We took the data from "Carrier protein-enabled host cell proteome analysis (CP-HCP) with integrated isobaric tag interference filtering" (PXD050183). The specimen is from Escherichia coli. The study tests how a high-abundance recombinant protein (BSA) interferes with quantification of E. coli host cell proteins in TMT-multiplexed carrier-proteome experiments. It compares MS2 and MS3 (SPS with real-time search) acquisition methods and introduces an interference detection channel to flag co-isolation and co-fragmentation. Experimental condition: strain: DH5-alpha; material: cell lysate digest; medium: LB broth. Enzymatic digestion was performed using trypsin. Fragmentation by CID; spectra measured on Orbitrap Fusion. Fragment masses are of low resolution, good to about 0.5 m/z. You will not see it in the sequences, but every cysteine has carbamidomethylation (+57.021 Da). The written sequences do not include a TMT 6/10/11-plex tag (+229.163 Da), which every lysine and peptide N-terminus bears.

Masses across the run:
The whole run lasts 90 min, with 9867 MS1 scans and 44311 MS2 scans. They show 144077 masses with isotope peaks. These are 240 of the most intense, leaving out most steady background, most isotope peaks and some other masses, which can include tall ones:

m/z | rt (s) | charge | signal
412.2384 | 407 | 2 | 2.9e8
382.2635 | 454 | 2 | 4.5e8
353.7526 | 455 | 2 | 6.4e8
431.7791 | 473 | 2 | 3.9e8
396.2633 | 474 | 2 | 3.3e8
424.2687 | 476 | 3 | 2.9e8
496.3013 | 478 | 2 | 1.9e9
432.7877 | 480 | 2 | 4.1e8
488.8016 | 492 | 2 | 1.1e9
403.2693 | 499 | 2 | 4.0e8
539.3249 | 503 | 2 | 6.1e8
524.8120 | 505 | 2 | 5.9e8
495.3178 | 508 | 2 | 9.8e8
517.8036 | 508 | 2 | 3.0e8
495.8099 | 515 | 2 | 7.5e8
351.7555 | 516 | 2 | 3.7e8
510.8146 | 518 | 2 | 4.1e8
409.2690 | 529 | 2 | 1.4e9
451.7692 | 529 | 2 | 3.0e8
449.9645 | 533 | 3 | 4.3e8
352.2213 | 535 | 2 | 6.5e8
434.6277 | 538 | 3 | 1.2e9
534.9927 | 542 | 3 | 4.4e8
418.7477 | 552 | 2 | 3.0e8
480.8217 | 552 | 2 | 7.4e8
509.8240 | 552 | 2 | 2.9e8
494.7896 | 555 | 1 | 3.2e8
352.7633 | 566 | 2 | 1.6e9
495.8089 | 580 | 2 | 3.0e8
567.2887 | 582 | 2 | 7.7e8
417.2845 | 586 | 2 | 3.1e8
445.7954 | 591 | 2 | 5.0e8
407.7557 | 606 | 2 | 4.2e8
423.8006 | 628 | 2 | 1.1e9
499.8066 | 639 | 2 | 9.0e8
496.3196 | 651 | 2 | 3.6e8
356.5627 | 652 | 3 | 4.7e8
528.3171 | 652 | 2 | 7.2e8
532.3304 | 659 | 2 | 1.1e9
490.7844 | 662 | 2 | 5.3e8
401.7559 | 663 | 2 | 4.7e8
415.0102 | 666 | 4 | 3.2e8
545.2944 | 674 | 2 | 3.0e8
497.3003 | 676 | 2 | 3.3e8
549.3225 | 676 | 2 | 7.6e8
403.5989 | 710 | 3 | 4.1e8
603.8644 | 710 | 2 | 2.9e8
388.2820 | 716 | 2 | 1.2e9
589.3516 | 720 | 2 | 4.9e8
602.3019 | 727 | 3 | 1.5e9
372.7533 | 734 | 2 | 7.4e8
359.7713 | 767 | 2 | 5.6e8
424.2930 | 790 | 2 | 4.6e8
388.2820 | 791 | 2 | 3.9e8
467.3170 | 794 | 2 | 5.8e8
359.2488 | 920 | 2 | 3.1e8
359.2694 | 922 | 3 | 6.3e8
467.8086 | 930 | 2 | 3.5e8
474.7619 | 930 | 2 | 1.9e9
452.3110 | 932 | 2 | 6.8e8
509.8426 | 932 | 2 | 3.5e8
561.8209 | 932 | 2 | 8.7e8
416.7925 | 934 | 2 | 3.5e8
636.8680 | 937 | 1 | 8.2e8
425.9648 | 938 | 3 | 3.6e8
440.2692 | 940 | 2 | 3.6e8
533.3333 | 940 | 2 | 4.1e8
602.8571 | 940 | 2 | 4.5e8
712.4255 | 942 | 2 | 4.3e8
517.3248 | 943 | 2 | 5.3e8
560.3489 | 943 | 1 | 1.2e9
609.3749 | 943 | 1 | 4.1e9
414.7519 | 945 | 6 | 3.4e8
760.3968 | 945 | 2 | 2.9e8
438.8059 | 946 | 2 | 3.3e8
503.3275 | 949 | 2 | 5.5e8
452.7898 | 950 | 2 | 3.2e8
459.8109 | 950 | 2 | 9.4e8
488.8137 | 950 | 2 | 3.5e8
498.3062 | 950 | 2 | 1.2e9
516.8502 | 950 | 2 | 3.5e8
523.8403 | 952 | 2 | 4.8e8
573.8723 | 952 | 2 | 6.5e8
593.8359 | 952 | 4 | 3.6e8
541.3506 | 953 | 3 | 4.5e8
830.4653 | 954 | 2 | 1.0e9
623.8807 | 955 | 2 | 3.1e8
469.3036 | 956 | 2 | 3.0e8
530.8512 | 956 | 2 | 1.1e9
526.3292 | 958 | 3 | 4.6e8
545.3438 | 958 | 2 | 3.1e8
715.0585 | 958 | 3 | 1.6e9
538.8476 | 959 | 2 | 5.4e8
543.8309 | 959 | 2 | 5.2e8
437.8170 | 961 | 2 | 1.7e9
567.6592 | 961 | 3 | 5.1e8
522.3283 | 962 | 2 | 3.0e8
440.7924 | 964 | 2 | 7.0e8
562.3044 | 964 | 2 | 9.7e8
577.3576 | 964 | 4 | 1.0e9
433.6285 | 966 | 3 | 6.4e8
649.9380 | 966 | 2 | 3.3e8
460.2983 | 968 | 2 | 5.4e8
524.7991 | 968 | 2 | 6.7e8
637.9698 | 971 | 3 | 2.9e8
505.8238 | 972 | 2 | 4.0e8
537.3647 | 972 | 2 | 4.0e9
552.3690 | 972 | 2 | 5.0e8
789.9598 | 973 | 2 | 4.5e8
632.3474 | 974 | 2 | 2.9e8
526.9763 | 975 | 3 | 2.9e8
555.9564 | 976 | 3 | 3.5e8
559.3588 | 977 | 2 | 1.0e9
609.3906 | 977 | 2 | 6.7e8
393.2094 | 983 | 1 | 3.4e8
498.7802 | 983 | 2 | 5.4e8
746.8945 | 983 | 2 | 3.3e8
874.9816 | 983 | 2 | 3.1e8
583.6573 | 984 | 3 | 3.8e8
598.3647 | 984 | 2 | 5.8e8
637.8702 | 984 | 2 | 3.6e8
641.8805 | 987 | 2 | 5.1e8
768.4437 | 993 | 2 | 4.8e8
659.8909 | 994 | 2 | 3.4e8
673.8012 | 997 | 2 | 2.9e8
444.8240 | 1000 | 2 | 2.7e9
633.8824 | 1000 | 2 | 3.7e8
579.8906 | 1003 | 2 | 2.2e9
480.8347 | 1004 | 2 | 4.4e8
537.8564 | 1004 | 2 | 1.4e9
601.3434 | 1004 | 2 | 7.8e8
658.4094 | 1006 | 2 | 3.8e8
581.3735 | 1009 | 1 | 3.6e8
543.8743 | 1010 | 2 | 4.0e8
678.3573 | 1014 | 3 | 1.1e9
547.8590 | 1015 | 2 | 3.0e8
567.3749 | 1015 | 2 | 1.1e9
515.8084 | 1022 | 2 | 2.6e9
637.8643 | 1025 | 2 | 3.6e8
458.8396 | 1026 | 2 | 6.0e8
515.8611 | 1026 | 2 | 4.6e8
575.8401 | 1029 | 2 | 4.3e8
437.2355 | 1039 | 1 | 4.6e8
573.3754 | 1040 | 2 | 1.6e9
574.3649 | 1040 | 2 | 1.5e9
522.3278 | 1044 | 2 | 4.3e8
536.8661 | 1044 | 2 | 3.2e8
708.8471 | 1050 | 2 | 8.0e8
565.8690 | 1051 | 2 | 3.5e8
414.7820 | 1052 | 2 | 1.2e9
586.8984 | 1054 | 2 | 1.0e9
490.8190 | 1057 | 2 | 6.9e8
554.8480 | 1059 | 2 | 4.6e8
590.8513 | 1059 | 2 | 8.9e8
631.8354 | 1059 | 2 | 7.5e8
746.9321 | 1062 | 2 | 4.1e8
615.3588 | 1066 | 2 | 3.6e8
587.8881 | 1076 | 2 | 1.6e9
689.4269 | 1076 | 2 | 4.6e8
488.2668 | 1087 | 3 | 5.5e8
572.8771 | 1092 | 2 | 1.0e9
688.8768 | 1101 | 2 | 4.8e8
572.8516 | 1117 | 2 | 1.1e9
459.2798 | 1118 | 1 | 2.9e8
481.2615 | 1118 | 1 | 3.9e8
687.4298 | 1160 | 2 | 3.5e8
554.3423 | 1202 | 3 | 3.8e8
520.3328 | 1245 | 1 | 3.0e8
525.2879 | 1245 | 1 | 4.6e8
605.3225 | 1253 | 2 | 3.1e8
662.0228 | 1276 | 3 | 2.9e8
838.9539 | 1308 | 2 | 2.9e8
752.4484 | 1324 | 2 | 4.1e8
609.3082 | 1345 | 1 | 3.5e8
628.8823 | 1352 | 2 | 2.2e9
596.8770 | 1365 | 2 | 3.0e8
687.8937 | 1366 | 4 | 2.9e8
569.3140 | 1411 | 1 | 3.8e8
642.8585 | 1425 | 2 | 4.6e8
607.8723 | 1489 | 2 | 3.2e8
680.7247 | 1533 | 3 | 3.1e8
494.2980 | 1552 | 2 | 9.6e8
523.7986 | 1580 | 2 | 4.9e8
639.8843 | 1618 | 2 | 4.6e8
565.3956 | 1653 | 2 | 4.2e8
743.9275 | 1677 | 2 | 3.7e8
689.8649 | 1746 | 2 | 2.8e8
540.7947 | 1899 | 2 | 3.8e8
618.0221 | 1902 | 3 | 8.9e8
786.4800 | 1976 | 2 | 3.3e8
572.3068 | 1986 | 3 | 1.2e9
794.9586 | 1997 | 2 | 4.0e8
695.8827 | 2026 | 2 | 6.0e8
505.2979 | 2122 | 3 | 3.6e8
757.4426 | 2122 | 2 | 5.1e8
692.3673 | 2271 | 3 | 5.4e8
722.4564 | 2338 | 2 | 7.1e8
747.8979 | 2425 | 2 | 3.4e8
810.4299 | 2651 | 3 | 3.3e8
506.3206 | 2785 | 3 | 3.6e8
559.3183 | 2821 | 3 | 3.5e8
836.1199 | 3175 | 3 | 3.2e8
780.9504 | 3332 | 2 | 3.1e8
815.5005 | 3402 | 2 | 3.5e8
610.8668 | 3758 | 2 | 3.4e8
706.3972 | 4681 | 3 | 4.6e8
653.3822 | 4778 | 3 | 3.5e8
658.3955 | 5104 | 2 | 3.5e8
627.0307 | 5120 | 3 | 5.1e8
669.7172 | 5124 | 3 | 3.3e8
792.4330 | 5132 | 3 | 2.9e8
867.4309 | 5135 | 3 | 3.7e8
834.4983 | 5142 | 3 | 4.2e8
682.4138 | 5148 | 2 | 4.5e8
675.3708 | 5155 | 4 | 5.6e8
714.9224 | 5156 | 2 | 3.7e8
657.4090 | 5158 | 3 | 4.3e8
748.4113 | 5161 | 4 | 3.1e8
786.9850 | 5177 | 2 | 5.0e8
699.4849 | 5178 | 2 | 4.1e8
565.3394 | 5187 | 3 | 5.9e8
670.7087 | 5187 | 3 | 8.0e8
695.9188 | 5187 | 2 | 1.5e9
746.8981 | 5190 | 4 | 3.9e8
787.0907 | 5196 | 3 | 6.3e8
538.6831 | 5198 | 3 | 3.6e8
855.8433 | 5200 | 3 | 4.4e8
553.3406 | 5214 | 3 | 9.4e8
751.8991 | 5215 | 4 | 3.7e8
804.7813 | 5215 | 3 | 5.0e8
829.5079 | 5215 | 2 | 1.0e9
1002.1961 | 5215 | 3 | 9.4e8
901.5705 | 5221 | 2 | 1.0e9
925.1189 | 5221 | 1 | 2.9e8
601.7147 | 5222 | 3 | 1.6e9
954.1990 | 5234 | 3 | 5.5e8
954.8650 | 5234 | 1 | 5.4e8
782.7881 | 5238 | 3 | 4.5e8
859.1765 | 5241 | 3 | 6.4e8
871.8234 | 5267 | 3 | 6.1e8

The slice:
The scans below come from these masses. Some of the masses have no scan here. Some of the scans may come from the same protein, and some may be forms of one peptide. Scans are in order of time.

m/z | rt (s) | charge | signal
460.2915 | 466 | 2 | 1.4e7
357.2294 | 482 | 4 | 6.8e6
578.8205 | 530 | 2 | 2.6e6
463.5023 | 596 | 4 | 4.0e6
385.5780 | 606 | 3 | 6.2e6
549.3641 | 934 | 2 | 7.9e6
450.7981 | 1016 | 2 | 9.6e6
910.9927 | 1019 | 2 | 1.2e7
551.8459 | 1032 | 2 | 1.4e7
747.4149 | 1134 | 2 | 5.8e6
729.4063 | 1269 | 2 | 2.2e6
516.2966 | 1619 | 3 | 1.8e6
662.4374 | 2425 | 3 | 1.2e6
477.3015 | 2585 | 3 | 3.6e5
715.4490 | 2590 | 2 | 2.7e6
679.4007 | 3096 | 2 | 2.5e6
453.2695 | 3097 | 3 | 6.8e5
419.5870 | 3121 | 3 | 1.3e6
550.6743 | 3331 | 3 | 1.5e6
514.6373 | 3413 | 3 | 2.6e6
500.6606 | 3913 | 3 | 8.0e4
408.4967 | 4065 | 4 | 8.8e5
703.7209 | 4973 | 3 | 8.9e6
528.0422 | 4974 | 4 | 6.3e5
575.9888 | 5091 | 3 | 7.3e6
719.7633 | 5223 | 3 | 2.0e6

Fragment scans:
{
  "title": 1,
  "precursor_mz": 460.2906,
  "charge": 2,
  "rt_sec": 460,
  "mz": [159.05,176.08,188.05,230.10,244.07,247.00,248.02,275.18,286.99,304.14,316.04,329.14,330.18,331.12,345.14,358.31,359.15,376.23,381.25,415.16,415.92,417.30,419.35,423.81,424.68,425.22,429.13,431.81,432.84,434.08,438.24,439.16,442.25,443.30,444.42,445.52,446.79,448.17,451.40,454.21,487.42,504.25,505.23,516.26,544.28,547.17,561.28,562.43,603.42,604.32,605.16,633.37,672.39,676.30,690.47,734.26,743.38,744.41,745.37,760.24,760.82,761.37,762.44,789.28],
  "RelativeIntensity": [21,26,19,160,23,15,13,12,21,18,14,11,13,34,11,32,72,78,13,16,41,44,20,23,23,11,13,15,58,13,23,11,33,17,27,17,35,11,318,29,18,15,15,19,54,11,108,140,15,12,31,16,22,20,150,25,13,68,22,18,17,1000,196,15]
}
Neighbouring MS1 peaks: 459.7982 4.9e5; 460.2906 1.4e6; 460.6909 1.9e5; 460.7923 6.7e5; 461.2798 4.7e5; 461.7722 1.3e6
Fragment ions: none
Call: none found

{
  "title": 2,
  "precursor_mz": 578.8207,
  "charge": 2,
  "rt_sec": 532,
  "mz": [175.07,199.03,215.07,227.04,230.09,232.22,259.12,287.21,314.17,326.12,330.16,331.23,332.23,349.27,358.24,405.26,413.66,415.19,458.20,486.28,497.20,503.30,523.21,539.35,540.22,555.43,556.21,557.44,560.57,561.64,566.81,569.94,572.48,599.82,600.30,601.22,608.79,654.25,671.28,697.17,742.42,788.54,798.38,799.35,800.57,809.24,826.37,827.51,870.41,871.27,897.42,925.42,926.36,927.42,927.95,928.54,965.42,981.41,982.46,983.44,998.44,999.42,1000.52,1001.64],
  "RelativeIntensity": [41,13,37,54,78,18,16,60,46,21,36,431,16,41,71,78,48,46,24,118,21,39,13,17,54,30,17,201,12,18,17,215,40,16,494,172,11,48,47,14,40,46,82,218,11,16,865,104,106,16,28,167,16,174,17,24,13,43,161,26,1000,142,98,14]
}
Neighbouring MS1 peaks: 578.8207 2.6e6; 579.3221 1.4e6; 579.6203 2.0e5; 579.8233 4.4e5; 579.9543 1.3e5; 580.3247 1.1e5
Fragment ions: none
Call: no reliable match

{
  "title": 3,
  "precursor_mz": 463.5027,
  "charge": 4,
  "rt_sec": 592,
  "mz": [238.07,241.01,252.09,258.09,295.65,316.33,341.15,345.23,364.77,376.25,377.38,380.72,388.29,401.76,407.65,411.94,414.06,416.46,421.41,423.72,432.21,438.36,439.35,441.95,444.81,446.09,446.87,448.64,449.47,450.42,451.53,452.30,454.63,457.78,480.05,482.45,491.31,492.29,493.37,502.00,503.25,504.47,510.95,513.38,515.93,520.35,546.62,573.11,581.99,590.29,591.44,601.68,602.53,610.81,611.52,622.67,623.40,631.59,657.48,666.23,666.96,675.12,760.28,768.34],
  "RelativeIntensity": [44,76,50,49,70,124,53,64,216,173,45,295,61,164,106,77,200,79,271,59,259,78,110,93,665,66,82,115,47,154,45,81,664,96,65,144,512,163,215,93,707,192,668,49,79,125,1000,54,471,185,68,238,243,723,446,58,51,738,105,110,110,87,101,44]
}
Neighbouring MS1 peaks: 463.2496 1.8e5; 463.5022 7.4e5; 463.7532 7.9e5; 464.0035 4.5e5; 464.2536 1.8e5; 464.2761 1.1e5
Fragment ions:
* 376.25 = y1
* 491.31 = y2
* 590.29 = y3
* 295.65 = y3^2+
* 482.45 = y6^2+
* 510.95 = y7^2+
* 546.62 = y8^2+
* 610.81 = y9^2+
* 675.12 = y10^2+
* 345.23 = b1
* 432.21 = b2
* 503.25 = b3
* 760.28 = b5
* 444.81 = b7^2+
* 513.38 = b8^2+
* 581.99 = b9^2+
* 631.59 = b10^2+
* 377.38 = y1 M+1
* 492.29 = y2 M+1
* 591.44 = y3 M+1
Call: DSAQEAGHHVVDK
Estimated confidence: 99%
Source protein: Molybdenum cofactor biosynthesis protein B (moaB, P0AF00)

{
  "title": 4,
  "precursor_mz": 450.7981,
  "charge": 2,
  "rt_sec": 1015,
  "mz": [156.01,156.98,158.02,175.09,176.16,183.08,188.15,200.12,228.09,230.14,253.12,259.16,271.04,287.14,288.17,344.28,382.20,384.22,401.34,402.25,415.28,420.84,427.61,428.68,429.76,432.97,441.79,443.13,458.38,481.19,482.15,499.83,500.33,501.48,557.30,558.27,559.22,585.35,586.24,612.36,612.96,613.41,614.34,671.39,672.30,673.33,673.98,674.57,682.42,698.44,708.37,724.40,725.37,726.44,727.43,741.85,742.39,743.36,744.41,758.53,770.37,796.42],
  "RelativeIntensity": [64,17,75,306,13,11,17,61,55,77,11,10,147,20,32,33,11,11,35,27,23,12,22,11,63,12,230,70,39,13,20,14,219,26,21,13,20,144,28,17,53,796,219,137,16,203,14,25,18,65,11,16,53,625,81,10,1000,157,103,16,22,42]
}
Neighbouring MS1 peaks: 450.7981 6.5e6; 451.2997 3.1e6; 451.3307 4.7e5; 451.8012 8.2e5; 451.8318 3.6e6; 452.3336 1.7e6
Fragment ions:
* 175.09 = y1
* 288.17 = y2
* 401.34 = y3
* 458.38 = y4
* 557.30 = y5
* 614.34 = y6
* 344.28 = b2
* 443.13 = b3
* 500.33 = b4
* 613.41 = b5
* 726.44 = b6
* 158.02 = y1-NH3
* 415.28 = a3
* 585.35 = a5
* 698.44 = a6
* 441.79 = prec-H2O^2+
* 501.48 = b4 M+1
* 727.43 = b6 M+1
Call: GGVGILR
Estimated confidence: 99%
Source protein: tRNA modification GTPase MnmE (mnmE, Q8XB41)

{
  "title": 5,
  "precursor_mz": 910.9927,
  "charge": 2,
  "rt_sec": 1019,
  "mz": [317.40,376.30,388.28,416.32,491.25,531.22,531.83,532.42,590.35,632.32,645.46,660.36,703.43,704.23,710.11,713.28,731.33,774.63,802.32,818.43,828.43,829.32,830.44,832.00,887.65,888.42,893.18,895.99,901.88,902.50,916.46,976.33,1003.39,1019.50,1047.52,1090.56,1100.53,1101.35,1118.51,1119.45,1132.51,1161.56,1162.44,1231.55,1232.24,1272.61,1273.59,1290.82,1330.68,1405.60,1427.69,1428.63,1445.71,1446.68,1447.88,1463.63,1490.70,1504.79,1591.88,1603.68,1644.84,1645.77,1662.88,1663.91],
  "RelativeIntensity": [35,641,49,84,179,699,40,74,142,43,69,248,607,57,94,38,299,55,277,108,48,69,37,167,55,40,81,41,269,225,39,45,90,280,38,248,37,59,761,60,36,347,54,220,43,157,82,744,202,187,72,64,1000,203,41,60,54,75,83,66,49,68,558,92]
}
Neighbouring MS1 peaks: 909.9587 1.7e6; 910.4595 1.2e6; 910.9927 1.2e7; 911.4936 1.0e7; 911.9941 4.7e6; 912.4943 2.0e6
Fragment ions:
* 376.30 = y1
* 491.25 = y2
* 590.35 = y3
* 703.43 = y4
* 818.43 = y5
* 1019.50 = y7
* 1090.56 = y8
* 1161.56 = y9
* 1290.82 = y10
* 1405.60 = y11
* 1504.79 = y12
* 416.32 = b2
* 531.22 = b3
* 660.36 = b4
* 731.33 = b5
* 802.32 = b6
* 916.46 = b7
* 1003.39 = b8
* 1118.51 = b9
* 1231.55 = b10
* 1330.68 = b11
* 1445.71 = b12
* 1272.61 = y10-H2O
* 713.28 = b5-H2O
* 1100.53 = b9-H2O
* 1427.69 = b12-H2O
* 388.28 = a2
* 632.32 = a4
* 901.88 = prec-H2O^2+
* 1119.45 = b9 M+1
* 1162.44 = y9 M+1
* 1446.68 = b12 M+1
Call: SVDEAANSDIVDK
Estimated confidence: 99%
Source protein: ATP synthase subunit b (atpF, P0ABA2)

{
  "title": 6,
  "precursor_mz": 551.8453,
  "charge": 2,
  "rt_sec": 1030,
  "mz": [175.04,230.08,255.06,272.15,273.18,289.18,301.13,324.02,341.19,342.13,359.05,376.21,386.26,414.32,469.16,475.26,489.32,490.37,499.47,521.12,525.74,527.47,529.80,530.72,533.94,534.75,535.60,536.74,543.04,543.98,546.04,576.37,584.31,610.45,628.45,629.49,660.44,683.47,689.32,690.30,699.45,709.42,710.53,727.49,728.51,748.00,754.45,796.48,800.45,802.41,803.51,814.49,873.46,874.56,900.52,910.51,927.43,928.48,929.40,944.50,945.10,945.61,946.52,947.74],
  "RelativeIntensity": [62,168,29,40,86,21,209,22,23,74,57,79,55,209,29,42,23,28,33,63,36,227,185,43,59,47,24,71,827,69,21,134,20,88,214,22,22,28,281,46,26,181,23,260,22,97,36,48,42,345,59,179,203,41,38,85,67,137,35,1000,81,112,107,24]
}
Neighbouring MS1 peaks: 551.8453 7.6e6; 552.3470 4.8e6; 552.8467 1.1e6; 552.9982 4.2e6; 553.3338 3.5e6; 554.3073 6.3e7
Fragment ions:
* 175.04 = y1
* 289.18 = y2
* 376.21 = y3
* 475.26 = y4
* 576.37 = y5
* 689.32 = y6
* 802.41 = y7
* 301.13 = b1
* 414.32 = b2
* 527.47 = b3
* 628.45 = b4
* 727.49 = b5
* 814.49 = b6
* 928.48 = b7
* 272.15 = y2-NH3
* 610.45 = b4-H2O
* 709.42 = b5-H2O
* 796.48 = b6-H2O
* 910.51 = b7-H2O
* 273.18 = a1
* 386.26 = a2
* 499.47 = a3
* 543.04 = prec-H2O^2+
* 629.49 = b4 M+1
* 690.30 = y6 M+1
* 710.53 = b5-H2O M+1
* 728.51 = b5 M+1
* 803.51 = y7 M+1
* 929.40 = b7 M+1
Call: AILTVSNR
Estimated confidence: 99%
Source protein: Molybdenum cofactor biosynthesis protein B (moaB, P0AF00)

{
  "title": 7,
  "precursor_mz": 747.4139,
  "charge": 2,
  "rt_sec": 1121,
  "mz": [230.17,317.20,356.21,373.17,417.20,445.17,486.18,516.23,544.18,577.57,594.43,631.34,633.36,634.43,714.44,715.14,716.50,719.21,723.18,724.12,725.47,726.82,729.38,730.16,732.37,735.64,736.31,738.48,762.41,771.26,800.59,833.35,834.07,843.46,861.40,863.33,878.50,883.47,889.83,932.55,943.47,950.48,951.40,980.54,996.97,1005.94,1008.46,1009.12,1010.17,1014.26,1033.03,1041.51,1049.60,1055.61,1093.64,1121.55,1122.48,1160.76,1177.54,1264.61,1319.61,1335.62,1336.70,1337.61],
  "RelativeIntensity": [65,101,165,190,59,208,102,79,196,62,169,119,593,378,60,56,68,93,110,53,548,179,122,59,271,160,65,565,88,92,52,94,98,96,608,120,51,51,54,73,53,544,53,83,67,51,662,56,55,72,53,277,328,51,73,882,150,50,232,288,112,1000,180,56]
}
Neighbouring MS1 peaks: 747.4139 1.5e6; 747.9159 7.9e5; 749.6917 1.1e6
Fragment ions:
* 373.17 = y3
* 486.18 = y4
* 633.36 = y5
* 762.41 = y6
* 863.33 = y7
* 950.48 = y8
* 1049.60 = y9
* 1177.54 = y10
* 317.20 = b1
* 445.17 = b2
* 544.18 = b3
* 631.34 = b4
* 732.37 = b5
* 861.40 = b6
* 1008.46 = b7
* 1121.55 = b8
* 1319.61 = b10
* 356.21 = y3-NH3
* 932.55 = y8-H2O
* 714.44 = b5-H2O
* 843.46 = b6-H2O
* 417.20 = a2
* 1093.64 = a8
* 738.48 = prec-H2O^2+
* 951.40 = y8 M+1
* 1122.48 = b8 M+1
Call: SQVSTEFIPTR
Estimated confidence: 99%
Source protein: Molybdenum cofactor biosynthesis protein B (moaB, P0AF00)

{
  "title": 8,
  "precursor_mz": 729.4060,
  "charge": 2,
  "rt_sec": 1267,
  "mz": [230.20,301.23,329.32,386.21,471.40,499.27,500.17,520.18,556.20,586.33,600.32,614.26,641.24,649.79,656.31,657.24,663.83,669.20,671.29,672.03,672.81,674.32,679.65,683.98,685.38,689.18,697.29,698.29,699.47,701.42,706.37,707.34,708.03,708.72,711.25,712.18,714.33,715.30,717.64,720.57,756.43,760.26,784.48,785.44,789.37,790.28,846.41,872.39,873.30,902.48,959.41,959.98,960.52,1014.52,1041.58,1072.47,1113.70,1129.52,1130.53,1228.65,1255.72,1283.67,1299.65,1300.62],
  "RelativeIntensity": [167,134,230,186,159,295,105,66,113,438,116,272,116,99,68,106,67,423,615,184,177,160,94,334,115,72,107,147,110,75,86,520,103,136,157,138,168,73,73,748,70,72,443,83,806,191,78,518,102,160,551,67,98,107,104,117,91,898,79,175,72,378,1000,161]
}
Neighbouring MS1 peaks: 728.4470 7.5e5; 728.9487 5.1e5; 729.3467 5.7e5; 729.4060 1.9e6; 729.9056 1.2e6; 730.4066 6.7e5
Fragment ions:
* 674.32 = y5
* 872.39 = y7
* 959.41 = y8
* 1072.47 = y9
* 1129.52 = y10
* 329.32 = b1
* 386.21 = b2
* 499.27 = b3
* 586.33 = b4
* 784.48 = b6
* 1041.58 = b8
* 1283.67 = b10
* 656.31 = y5-H2O
* 657.24 = y5-NH3
* 301.23 = a1
* 756.43 = a6
* 1255.72 = a10
* 471.40 = a3 or y8-H2O^2+
* 720.57 = prec-H2O^2+
* 500.17 = b3 M+1
* 785.44 = b6 M+1
* 873.30 = y7 M+1
* 1130.53 = y10 M+1
Call: VGLSPTPCLER
Estimated confidence: 99%
Source protein: Leucine-responsive regulatory protein (lrp, P0ACJ2)

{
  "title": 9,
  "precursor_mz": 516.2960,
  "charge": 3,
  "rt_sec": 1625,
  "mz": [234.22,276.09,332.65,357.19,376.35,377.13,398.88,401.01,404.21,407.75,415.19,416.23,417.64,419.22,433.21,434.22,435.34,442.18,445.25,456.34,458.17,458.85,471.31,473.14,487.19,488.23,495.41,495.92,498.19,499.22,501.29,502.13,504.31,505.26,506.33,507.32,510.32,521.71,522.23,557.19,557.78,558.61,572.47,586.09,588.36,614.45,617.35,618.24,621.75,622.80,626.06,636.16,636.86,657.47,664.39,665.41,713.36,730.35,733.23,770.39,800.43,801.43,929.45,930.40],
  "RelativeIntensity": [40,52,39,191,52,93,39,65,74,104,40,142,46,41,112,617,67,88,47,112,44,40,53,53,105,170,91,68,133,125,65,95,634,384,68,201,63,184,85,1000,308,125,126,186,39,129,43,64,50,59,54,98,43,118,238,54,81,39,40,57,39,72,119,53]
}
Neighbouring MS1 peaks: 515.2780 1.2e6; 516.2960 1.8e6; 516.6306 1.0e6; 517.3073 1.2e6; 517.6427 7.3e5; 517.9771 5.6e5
Fragment ions:
* 276.09 = y2
* 377.13 = y3
* 434.22 = y4
* 618.24 = y6
* 733.23 = y7
* 501.29 = b3
* 614.45 = b4
* 713.36 = b5
* 407.75 = b6^2+
* 929.45 = b7
* 521.71 = b8^2+
* 557.19 = b9^2+
* 416.23 = y4-H2O
* 487.19 = y5-H2O
* 488.23 = y5-NH3
* 456.34 = b7-H2O^2+
* 586.09 = b10^2+ or y12-H2O^2+
* 435.34 = y4 M+1
* 930.40 = b7 M+1
Call: EAAIVTDIAGTTR
Estimated confidence: 99%
Source protein: tRNA modification GTPase MnmE (mnmE, Q8XB41)

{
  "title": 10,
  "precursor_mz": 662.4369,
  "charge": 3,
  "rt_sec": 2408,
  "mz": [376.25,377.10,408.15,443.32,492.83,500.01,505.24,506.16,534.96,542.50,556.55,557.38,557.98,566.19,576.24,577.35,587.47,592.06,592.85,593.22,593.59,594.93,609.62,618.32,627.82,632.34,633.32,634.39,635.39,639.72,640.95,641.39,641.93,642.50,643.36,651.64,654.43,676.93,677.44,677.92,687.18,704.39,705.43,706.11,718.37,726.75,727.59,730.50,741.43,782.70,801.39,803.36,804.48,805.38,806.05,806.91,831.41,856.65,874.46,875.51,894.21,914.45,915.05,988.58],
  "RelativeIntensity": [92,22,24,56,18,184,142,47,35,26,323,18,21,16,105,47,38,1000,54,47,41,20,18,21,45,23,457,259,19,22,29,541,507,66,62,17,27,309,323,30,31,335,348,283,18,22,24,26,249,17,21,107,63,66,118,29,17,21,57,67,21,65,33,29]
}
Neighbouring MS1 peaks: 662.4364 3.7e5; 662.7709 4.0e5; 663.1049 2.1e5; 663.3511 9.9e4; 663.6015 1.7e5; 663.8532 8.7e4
Fragment ions:
* 376.25 = y1
* 505.24 = y2
* 576.24 = y3
* 633.32 = y4
* 704.39 = y5
* 803.36 = y6
* 874.46 = y7
* 587.47 = b1
* 500.01 = b5^2+
* 556.55 = b6^2+
* 592.06 = b7^2+
* 641.39 = b8^2+
* 677.44 = b9^2+
* 705.43 = b10^2+
* 741.43 = b11^2+
* 377.10 = y1 M+1
* 506.16 = y2 M+1
* 804.48 = y6 M+1
Call: KQVAILAVAGAEK
Estimated confidence: 99%
Source protein: ATP synthase subunit b (atpF, P0ABA2)

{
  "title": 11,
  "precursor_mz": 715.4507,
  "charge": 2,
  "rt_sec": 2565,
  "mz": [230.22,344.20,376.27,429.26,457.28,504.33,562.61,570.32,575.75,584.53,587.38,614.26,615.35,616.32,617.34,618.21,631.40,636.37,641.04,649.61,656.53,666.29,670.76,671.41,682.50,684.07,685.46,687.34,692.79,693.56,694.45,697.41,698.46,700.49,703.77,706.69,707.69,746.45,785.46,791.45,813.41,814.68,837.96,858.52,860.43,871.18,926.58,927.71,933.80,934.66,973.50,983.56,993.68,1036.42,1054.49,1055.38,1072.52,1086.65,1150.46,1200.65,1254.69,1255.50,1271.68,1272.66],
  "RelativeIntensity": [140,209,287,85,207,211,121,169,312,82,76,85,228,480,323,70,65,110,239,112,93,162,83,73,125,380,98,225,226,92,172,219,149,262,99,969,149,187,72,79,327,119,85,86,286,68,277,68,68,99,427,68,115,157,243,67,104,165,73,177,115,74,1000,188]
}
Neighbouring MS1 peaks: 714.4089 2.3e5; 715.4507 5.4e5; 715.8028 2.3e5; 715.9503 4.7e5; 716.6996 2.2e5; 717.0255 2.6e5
Fragment ions:
* 376.27 = y1
* 504.33 = y2
* 746.45 = y4
* 860.43 = y5
* 973.50 = y6
* 1086.65 = y7
* 344.20 = b1
* 457.28 = b2
* 570.32 = b3
* 813.41 = b5
* 926.58 = b6
* 1054.49 = b7
* 666.29 = b4-H2O
* 429.26 = a2
* 785.46 = a5
* 706.69 = prec-H2O^2+
* 927.71 = b6 M+1
* 1055.38 = b7 M+1
Call: NILNELQK
Estimated confidence: 99%
Source protein: Leucine-responsive regulatory protein (lrp, P0ACJ2)

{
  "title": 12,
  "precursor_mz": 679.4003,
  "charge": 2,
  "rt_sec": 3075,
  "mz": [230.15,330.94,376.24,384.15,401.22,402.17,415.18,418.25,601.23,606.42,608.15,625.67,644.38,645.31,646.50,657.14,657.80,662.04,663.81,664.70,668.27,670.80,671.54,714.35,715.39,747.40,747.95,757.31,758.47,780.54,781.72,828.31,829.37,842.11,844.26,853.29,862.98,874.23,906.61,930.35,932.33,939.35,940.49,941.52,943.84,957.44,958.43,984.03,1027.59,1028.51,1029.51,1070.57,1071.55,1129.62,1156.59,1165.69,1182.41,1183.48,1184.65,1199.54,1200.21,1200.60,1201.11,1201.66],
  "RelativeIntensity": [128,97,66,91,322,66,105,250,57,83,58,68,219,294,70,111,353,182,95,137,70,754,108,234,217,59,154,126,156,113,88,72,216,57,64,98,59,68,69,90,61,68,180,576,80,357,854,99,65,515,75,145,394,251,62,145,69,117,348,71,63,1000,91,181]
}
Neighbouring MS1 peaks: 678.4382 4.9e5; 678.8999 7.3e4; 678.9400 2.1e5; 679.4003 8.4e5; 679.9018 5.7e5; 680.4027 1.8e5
Fragment ions:
* 401.22 = y3
* 601.23 = y5
* 714.35 = y6
* 940.49 = y8
* 1027.59 = y9
* 418.25 = b2
* 644.38 = b4
* 757.31 = b5
* 828.31 = b6
* 957.44 = b7
* 1070.57 = b8
* 1183.48 = b9
* 384.15 = y3-NH3
* 939.35 = b7-H2O
* 1165.69 = b9-H2O
* 670.80 = prec-H2O^2+
* 402.17 = y3 M+1
Call: TSPELAELLR
Estimated confidence: 99%
Source protein: Uncharacterized protein YjbR (yjbR, P0AF51)

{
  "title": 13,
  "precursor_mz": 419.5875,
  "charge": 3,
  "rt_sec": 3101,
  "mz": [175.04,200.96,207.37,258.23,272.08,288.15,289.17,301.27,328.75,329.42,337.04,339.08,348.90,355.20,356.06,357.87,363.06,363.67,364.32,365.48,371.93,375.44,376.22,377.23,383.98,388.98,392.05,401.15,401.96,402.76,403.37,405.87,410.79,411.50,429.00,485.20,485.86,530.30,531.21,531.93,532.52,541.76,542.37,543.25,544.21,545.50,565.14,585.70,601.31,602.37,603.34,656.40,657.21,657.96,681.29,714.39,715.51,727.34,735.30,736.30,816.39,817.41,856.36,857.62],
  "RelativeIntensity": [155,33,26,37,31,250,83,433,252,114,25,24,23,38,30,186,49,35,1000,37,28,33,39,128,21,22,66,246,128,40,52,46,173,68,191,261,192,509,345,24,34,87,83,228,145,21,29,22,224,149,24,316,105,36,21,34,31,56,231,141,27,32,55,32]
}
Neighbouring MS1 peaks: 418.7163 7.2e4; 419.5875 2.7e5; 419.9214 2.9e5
Compared with scan 12, the neutral mass is about 101.05 Da lighter. Recurring here: that scan's y3, y5 and y6. Moved by the same mass: that scan's b4 to 543.25 (b3 here), b5 to 656.40 (b4 here), b6 to 727.34 (b5 here), b7 to 856.36 (b6 here).
Fragment ions:
* 175.04 = y1
* 288.15 = y2
* 401.15 = y3
* 530.30 = y4
* 601.31 = y5
* 301.27 = y5^2+
* 714.39 = y6
* 357.87 = y6^2+
* 543.25 = b3
* 656.40 = b4
* 328.75 = b4^2+
* 727.34 = b5
* 364.32 = b5^2+
* 856.36 = b6
* 429.00 = b6^2+
* 485.20 = b7^2+
* 541.76 = b8^2+
* 657.21 = b4 M+1
Call: SPELAELLR
Estimated confidence: 99%
Source protein: Uncharacterized protein YjbR (yjbR, P0AF51)

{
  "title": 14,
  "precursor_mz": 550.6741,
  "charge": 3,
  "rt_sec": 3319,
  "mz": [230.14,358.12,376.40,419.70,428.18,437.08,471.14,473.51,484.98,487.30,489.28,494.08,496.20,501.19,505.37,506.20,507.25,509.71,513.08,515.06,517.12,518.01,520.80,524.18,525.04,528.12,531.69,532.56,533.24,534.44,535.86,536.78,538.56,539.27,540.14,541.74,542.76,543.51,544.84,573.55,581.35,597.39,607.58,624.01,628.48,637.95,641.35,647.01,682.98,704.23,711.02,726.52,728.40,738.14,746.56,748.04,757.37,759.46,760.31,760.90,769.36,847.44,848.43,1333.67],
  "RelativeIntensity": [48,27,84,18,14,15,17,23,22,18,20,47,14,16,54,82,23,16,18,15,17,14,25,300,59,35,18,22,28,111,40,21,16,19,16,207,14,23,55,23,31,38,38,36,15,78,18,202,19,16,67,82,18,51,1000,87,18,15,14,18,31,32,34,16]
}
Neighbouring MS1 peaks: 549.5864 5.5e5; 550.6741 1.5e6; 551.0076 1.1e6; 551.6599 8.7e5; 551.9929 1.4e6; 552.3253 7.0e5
Fragment ions:
* 376.40 = y1
* 726.52 = y5
* 505.37 = y8^2+
* 597.39 = y10^2+
* 647.01 = y11^2+
* 581.35 = y3-NH3
* 544.84 = prec-H2O^3+
Call: QVAILAVAGAEK with a sodium ion in place of a proton (+21.982 Da); the site is not settled
Estimated confidence: 90%
Source protein: ATP synthase subunit b (atpF, P0ABA2)

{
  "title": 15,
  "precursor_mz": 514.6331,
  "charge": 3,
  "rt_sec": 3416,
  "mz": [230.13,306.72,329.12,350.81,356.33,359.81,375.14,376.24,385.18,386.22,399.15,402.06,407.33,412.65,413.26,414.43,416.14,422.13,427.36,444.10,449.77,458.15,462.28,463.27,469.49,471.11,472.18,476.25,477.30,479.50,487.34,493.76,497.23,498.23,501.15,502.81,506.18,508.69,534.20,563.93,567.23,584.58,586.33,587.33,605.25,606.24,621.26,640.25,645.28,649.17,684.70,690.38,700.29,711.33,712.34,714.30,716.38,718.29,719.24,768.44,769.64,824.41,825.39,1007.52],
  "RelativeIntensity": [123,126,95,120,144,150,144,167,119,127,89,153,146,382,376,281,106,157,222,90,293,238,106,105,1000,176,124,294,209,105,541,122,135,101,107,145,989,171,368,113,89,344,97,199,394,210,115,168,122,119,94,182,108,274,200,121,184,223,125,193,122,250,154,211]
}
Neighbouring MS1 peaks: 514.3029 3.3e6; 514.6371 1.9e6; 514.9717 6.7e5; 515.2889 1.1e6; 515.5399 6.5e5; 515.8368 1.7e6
Fragment ions:
* 375.14 = y3
* 476.25 = y4
* 605.25 = y5
* 718.29 = y6
* 359.81 = y6^2+
* 416.14 = y7^2+
* 402.06 = b2
* 711.33 = b5
* 824.41 = b6
* 412.65 = b6^2+
* 469.49 = b7^2+
* 534.20 = b8^2+
* 584.58 = b9^2+
* 458.15 = y4-H2O
* 497.23 = b3-H2O
* 487.34 = a3
* 508.69 = prec-H2O^3+
* 719.24 = y6 M+1
* 825.39 = b6 M+1
Call: DGIPVLLETEAR
Estimated confidence: 99%
Source protein: UPF0434 protein YcaR (ycaR, P0AAZ9)

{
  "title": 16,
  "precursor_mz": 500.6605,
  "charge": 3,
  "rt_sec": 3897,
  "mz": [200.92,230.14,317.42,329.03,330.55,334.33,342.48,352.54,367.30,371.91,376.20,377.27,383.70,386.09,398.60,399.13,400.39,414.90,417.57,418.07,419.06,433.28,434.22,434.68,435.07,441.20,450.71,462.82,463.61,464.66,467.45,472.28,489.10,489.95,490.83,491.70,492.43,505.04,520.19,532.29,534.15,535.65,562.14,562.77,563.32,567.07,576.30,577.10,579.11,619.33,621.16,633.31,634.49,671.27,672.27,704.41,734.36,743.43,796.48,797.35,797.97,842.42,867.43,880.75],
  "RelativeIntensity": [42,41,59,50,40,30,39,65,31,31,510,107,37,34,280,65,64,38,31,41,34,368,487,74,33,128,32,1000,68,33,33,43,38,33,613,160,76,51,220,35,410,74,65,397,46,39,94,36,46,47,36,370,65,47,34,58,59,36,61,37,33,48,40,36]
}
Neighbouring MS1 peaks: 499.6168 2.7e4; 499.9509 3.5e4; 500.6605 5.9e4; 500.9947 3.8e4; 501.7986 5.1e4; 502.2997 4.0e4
Relative to scan 10, the neutral mass is about 485.33 Da lighter. Shared peaks include that scan's y1, y3, y4 and y5. Shifted by that mass, divided by the ion's charge: that scan's b8^2+ to 398.60 (b6^2+ here), b10^2+ to 462.82 (b8^2+ here).
Fragment ions:
* 376.20 = y1
* 576.30 = y3
* 633.31 = y4
* 704.41 = y5
* 796.48 = b6
* 398.60 = b6^2+
* 867.43 = b7
* 434.22 = b7^2+
* 462.82 = b8^2+
* 562.77 = b10^2+
* 377.27 = y1 M+1
* 577.10 = y3 M+1
* 634.49 = y4 M+1
* 797.35 = b6 M+1
Call: VAILAVAGAEK
Estimated confidence: 99%
Source protein: ATP synthase subunit b (atpF, P0ABA2)

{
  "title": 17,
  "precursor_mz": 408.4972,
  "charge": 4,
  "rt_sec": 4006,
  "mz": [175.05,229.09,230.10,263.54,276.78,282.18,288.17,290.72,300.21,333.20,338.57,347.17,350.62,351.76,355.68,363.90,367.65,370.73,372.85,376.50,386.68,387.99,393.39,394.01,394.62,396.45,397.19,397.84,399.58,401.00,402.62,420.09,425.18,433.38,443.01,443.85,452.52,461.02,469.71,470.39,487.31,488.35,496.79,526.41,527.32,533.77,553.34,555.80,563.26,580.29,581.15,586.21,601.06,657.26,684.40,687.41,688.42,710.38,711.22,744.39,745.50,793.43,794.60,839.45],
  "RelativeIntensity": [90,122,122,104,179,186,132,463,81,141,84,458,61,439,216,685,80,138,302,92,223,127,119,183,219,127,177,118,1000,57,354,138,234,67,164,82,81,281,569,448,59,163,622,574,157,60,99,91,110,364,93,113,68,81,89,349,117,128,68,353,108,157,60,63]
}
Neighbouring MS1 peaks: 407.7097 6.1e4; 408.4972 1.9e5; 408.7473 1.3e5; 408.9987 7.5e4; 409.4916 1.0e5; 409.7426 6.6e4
Fragment ions:
* 175.05 = y1
* 288.17 = y2
* 425.18 = y3
* 710.38 = y6
* 355.68 = y6^2+
* 839.45 = y7
* 420.09 = y7^2+
* 469.71 = y8^2+
* 580.29 = b3
* 290.72 = b3^2+
* 347.17 = b4^2+
* 496.79 = b7^2+
* 553.34 = b8^2+
* 563.26 = b3-NH3
* 526.41 = y4 or y9^2+
* 581.15 = b3 M+1
* 711.22 = y6 M+1
Call: VNHLVEALTHLR
Estimated confidence: 99%
Source protein: tRNA modification GTPase MnmE (mnmE, Q8XB41)

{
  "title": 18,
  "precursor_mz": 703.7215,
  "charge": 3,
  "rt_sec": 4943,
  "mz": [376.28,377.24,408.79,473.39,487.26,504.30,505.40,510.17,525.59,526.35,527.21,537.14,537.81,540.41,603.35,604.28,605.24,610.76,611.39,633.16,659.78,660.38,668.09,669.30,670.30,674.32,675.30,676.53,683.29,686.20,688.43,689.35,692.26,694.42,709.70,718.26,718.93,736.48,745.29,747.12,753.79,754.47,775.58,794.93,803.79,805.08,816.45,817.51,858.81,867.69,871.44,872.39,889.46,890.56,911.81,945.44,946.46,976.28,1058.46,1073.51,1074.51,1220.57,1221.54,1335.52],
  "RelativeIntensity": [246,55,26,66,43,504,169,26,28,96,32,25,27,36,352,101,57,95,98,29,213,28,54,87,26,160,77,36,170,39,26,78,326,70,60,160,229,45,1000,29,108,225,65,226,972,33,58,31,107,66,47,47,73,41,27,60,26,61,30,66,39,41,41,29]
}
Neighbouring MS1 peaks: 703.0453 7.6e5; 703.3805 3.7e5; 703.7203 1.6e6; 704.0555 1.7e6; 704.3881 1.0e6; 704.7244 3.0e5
Fragment ions:
* 376.28 = y1
* 504.30 = y2
* 603.35 = y3
* 674.32 = y4
* 775.58 = y5
* 889.46 = y6
* 669.30 = b5
* 816.45 = b6
* 945.44 = b7
* 473.39 = b7^2+
* 1073.51 = b8
* 1220.57 = b9
* 610.76 = b9^2+
* 718.26 = b11^2+
* 753.79 = b12^2+
* 803.79 = b13^2+
* 487.26 = y2-NH3
* 871.44 = y6-H2O
* 745.29 = b12-H2O^2+
* 377.24 = y1 M+1
* 505.40 = y2 M+1
* 604.28 = y3 M+1
* 670.30 = b5 M+1
* 675.30 = y4 M+1
* 817.51 = b6 M+1
* 890.56 = y6 M+1
* 946.46 = b7 M+1
* 1074.51 = b8 M+1
Call: GAPDVFEQFNTAVQK
Estimated confidence: 99%
Source protein: Leucine-responsive regulatory protein (lrp, P0ACJ2)

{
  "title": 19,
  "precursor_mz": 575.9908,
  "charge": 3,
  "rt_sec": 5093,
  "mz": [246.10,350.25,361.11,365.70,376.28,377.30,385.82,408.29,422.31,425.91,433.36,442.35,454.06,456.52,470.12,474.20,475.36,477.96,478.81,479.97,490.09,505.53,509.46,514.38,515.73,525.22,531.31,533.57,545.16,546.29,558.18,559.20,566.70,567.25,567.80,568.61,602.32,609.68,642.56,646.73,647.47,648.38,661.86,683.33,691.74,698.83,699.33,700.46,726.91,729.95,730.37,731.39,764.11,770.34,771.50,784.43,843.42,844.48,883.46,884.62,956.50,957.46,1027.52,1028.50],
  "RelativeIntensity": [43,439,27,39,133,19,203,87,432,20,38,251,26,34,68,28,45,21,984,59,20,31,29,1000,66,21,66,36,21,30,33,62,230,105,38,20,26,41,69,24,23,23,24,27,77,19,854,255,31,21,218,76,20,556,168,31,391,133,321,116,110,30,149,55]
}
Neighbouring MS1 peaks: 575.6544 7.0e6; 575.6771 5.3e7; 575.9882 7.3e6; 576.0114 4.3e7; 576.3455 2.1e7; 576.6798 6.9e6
Fragment ions:
* 246.10 = y2
* 361.11 = y3
* 474.20 = y4
* 602.32 = y5
* 699.33 = y6
* 350.25 = y6^2+
* 770.34 = y7
* 385.82 = y7^2+
* 883.46 = y8
* 442.35 = y8^2+
* 730.37 = b4
* 843.42 = b5
* 422.31 = b5^2+
* 956.50 = b6
* 478.81 = b6^2+
* 1027.52 = b7
* 514.38 = b7^2+
* 683.33 = b10^2+
* 700.46 = y6 M+1
* 731.39 = b4 M+1
* 771.50 = y7 M+1
* 844.48 = b5 M+1
* 884.62 = y8 M+1
* 957.46 = b6 M+1
* 1028.50 = b7 M+1
Call: AWENIIAPQLDAR
Estimated confidence: 99%
Source protein: Molybdenum cofactor biosynthesis protein B (moaB, P0AF00)

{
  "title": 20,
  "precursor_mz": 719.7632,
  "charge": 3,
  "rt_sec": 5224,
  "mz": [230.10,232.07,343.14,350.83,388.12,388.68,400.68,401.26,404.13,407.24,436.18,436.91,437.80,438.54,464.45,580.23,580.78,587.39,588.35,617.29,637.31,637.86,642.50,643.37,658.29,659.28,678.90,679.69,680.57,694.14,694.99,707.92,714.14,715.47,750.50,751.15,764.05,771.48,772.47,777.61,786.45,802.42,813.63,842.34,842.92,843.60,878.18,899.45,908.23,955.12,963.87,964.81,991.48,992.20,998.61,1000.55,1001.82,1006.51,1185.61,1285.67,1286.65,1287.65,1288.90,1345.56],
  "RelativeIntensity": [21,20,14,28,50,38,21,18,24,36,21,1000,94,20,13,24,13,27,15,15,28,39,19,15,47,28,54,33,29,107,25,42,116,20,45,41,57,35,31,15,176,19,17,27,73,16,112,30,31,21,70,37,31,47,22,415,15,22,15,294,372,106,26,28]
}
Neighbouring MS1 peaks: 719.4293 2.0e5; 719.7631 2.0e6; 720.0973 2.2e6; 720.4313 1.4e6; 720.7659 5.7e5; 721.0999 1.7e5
Fragment ions: none
Call: not identified

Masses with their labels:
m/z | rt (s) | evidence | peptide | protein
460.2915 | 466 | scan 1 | not assigned | -
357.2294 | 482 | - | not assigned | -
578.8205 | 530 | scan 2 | not assigned | -
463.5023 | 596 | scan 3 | DSAQEAGHHVVDK | moaB
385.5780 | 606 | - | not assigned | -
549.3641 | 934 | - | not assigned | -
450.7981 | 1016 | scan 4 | GGVGILR | mnmE
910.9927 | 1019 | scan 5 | SVDEAANSDIVDK | atpF
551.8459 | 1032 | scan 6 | AILTVSNR | moaB
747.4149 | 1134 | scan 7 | SQVSTEFIPTR | moaB
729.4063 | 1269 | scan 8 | VGLSPTPCLER | lrp
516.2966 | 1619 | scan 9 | EAAIVTDIAGTTR | mnmE
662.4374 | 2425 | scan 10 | KQVAILAVAGAEK | atpF
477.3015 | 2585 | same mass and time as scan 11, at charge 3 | NILNELQK | lrp
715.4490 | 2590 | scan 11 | NILNELQK | lrp
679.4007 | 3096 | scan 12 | TSPELAELLR | yjbR
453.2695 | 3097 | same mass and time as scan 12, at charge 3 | TSPELAELLR | yjbR
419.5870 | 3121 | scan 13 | SPELAELLR | yjbR
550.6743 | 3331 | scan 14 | QVAILAVAGAEK with a sodium ion in place of a proton (+21.982 Da); the site is not settled | atpF
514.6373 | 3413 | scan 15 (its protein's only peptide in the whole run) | DGIPVLLETEAR | ycaR (rests on one peptide)
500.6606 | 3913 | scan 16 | VAILAVAGAEK | atpF
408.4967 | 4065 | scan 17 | VNHLVEALTHLR | mnmE
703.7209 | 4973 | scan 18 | GAPDVFEQFNTAVQK | lrp
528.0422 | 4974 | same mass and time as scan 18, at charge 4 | GAPDVFEQFNTAVQK | lrp
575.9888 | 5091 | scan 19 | AWENIIAPQLDAR | moaB
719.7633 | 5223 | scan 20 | not assigned | -

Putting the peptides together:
- Scans 3, 6, 7 and 19: 4 peptides of Molybdenum cofactor biosynthesis protein B (moaB, P0AF00). These scans cover residues 2-12, 14-21, 35-47 and 146-158 of its 170 residues.
- Scans 4, 9 and 17: 3 peptides of tRNA modification GTPase MnmE (mnmE, Q8XB41). These scans cover residues 17-23, 156-167 and 240-252 of its 454 residues.
- Scans 5, 10, 14 and 16: 4 peptides of ATP synthase subunit b (atpF, P0ABA2). These scans cover residues 122-134 and 139-151 of its 156 residues.
- Scans 8, 11 and 18: 3 peptides of Leucine-responsive regulatory protein (lrp, P0ACJ2). These scans cover residues 18-25, 38-48 and 85-99 of its 164 residues.
- Scans 12 and 13: 2 peptides of Uncharacterized protein YjbR (yjbR, P0AF51). These scans cover residues 52-61 of its 118 residues.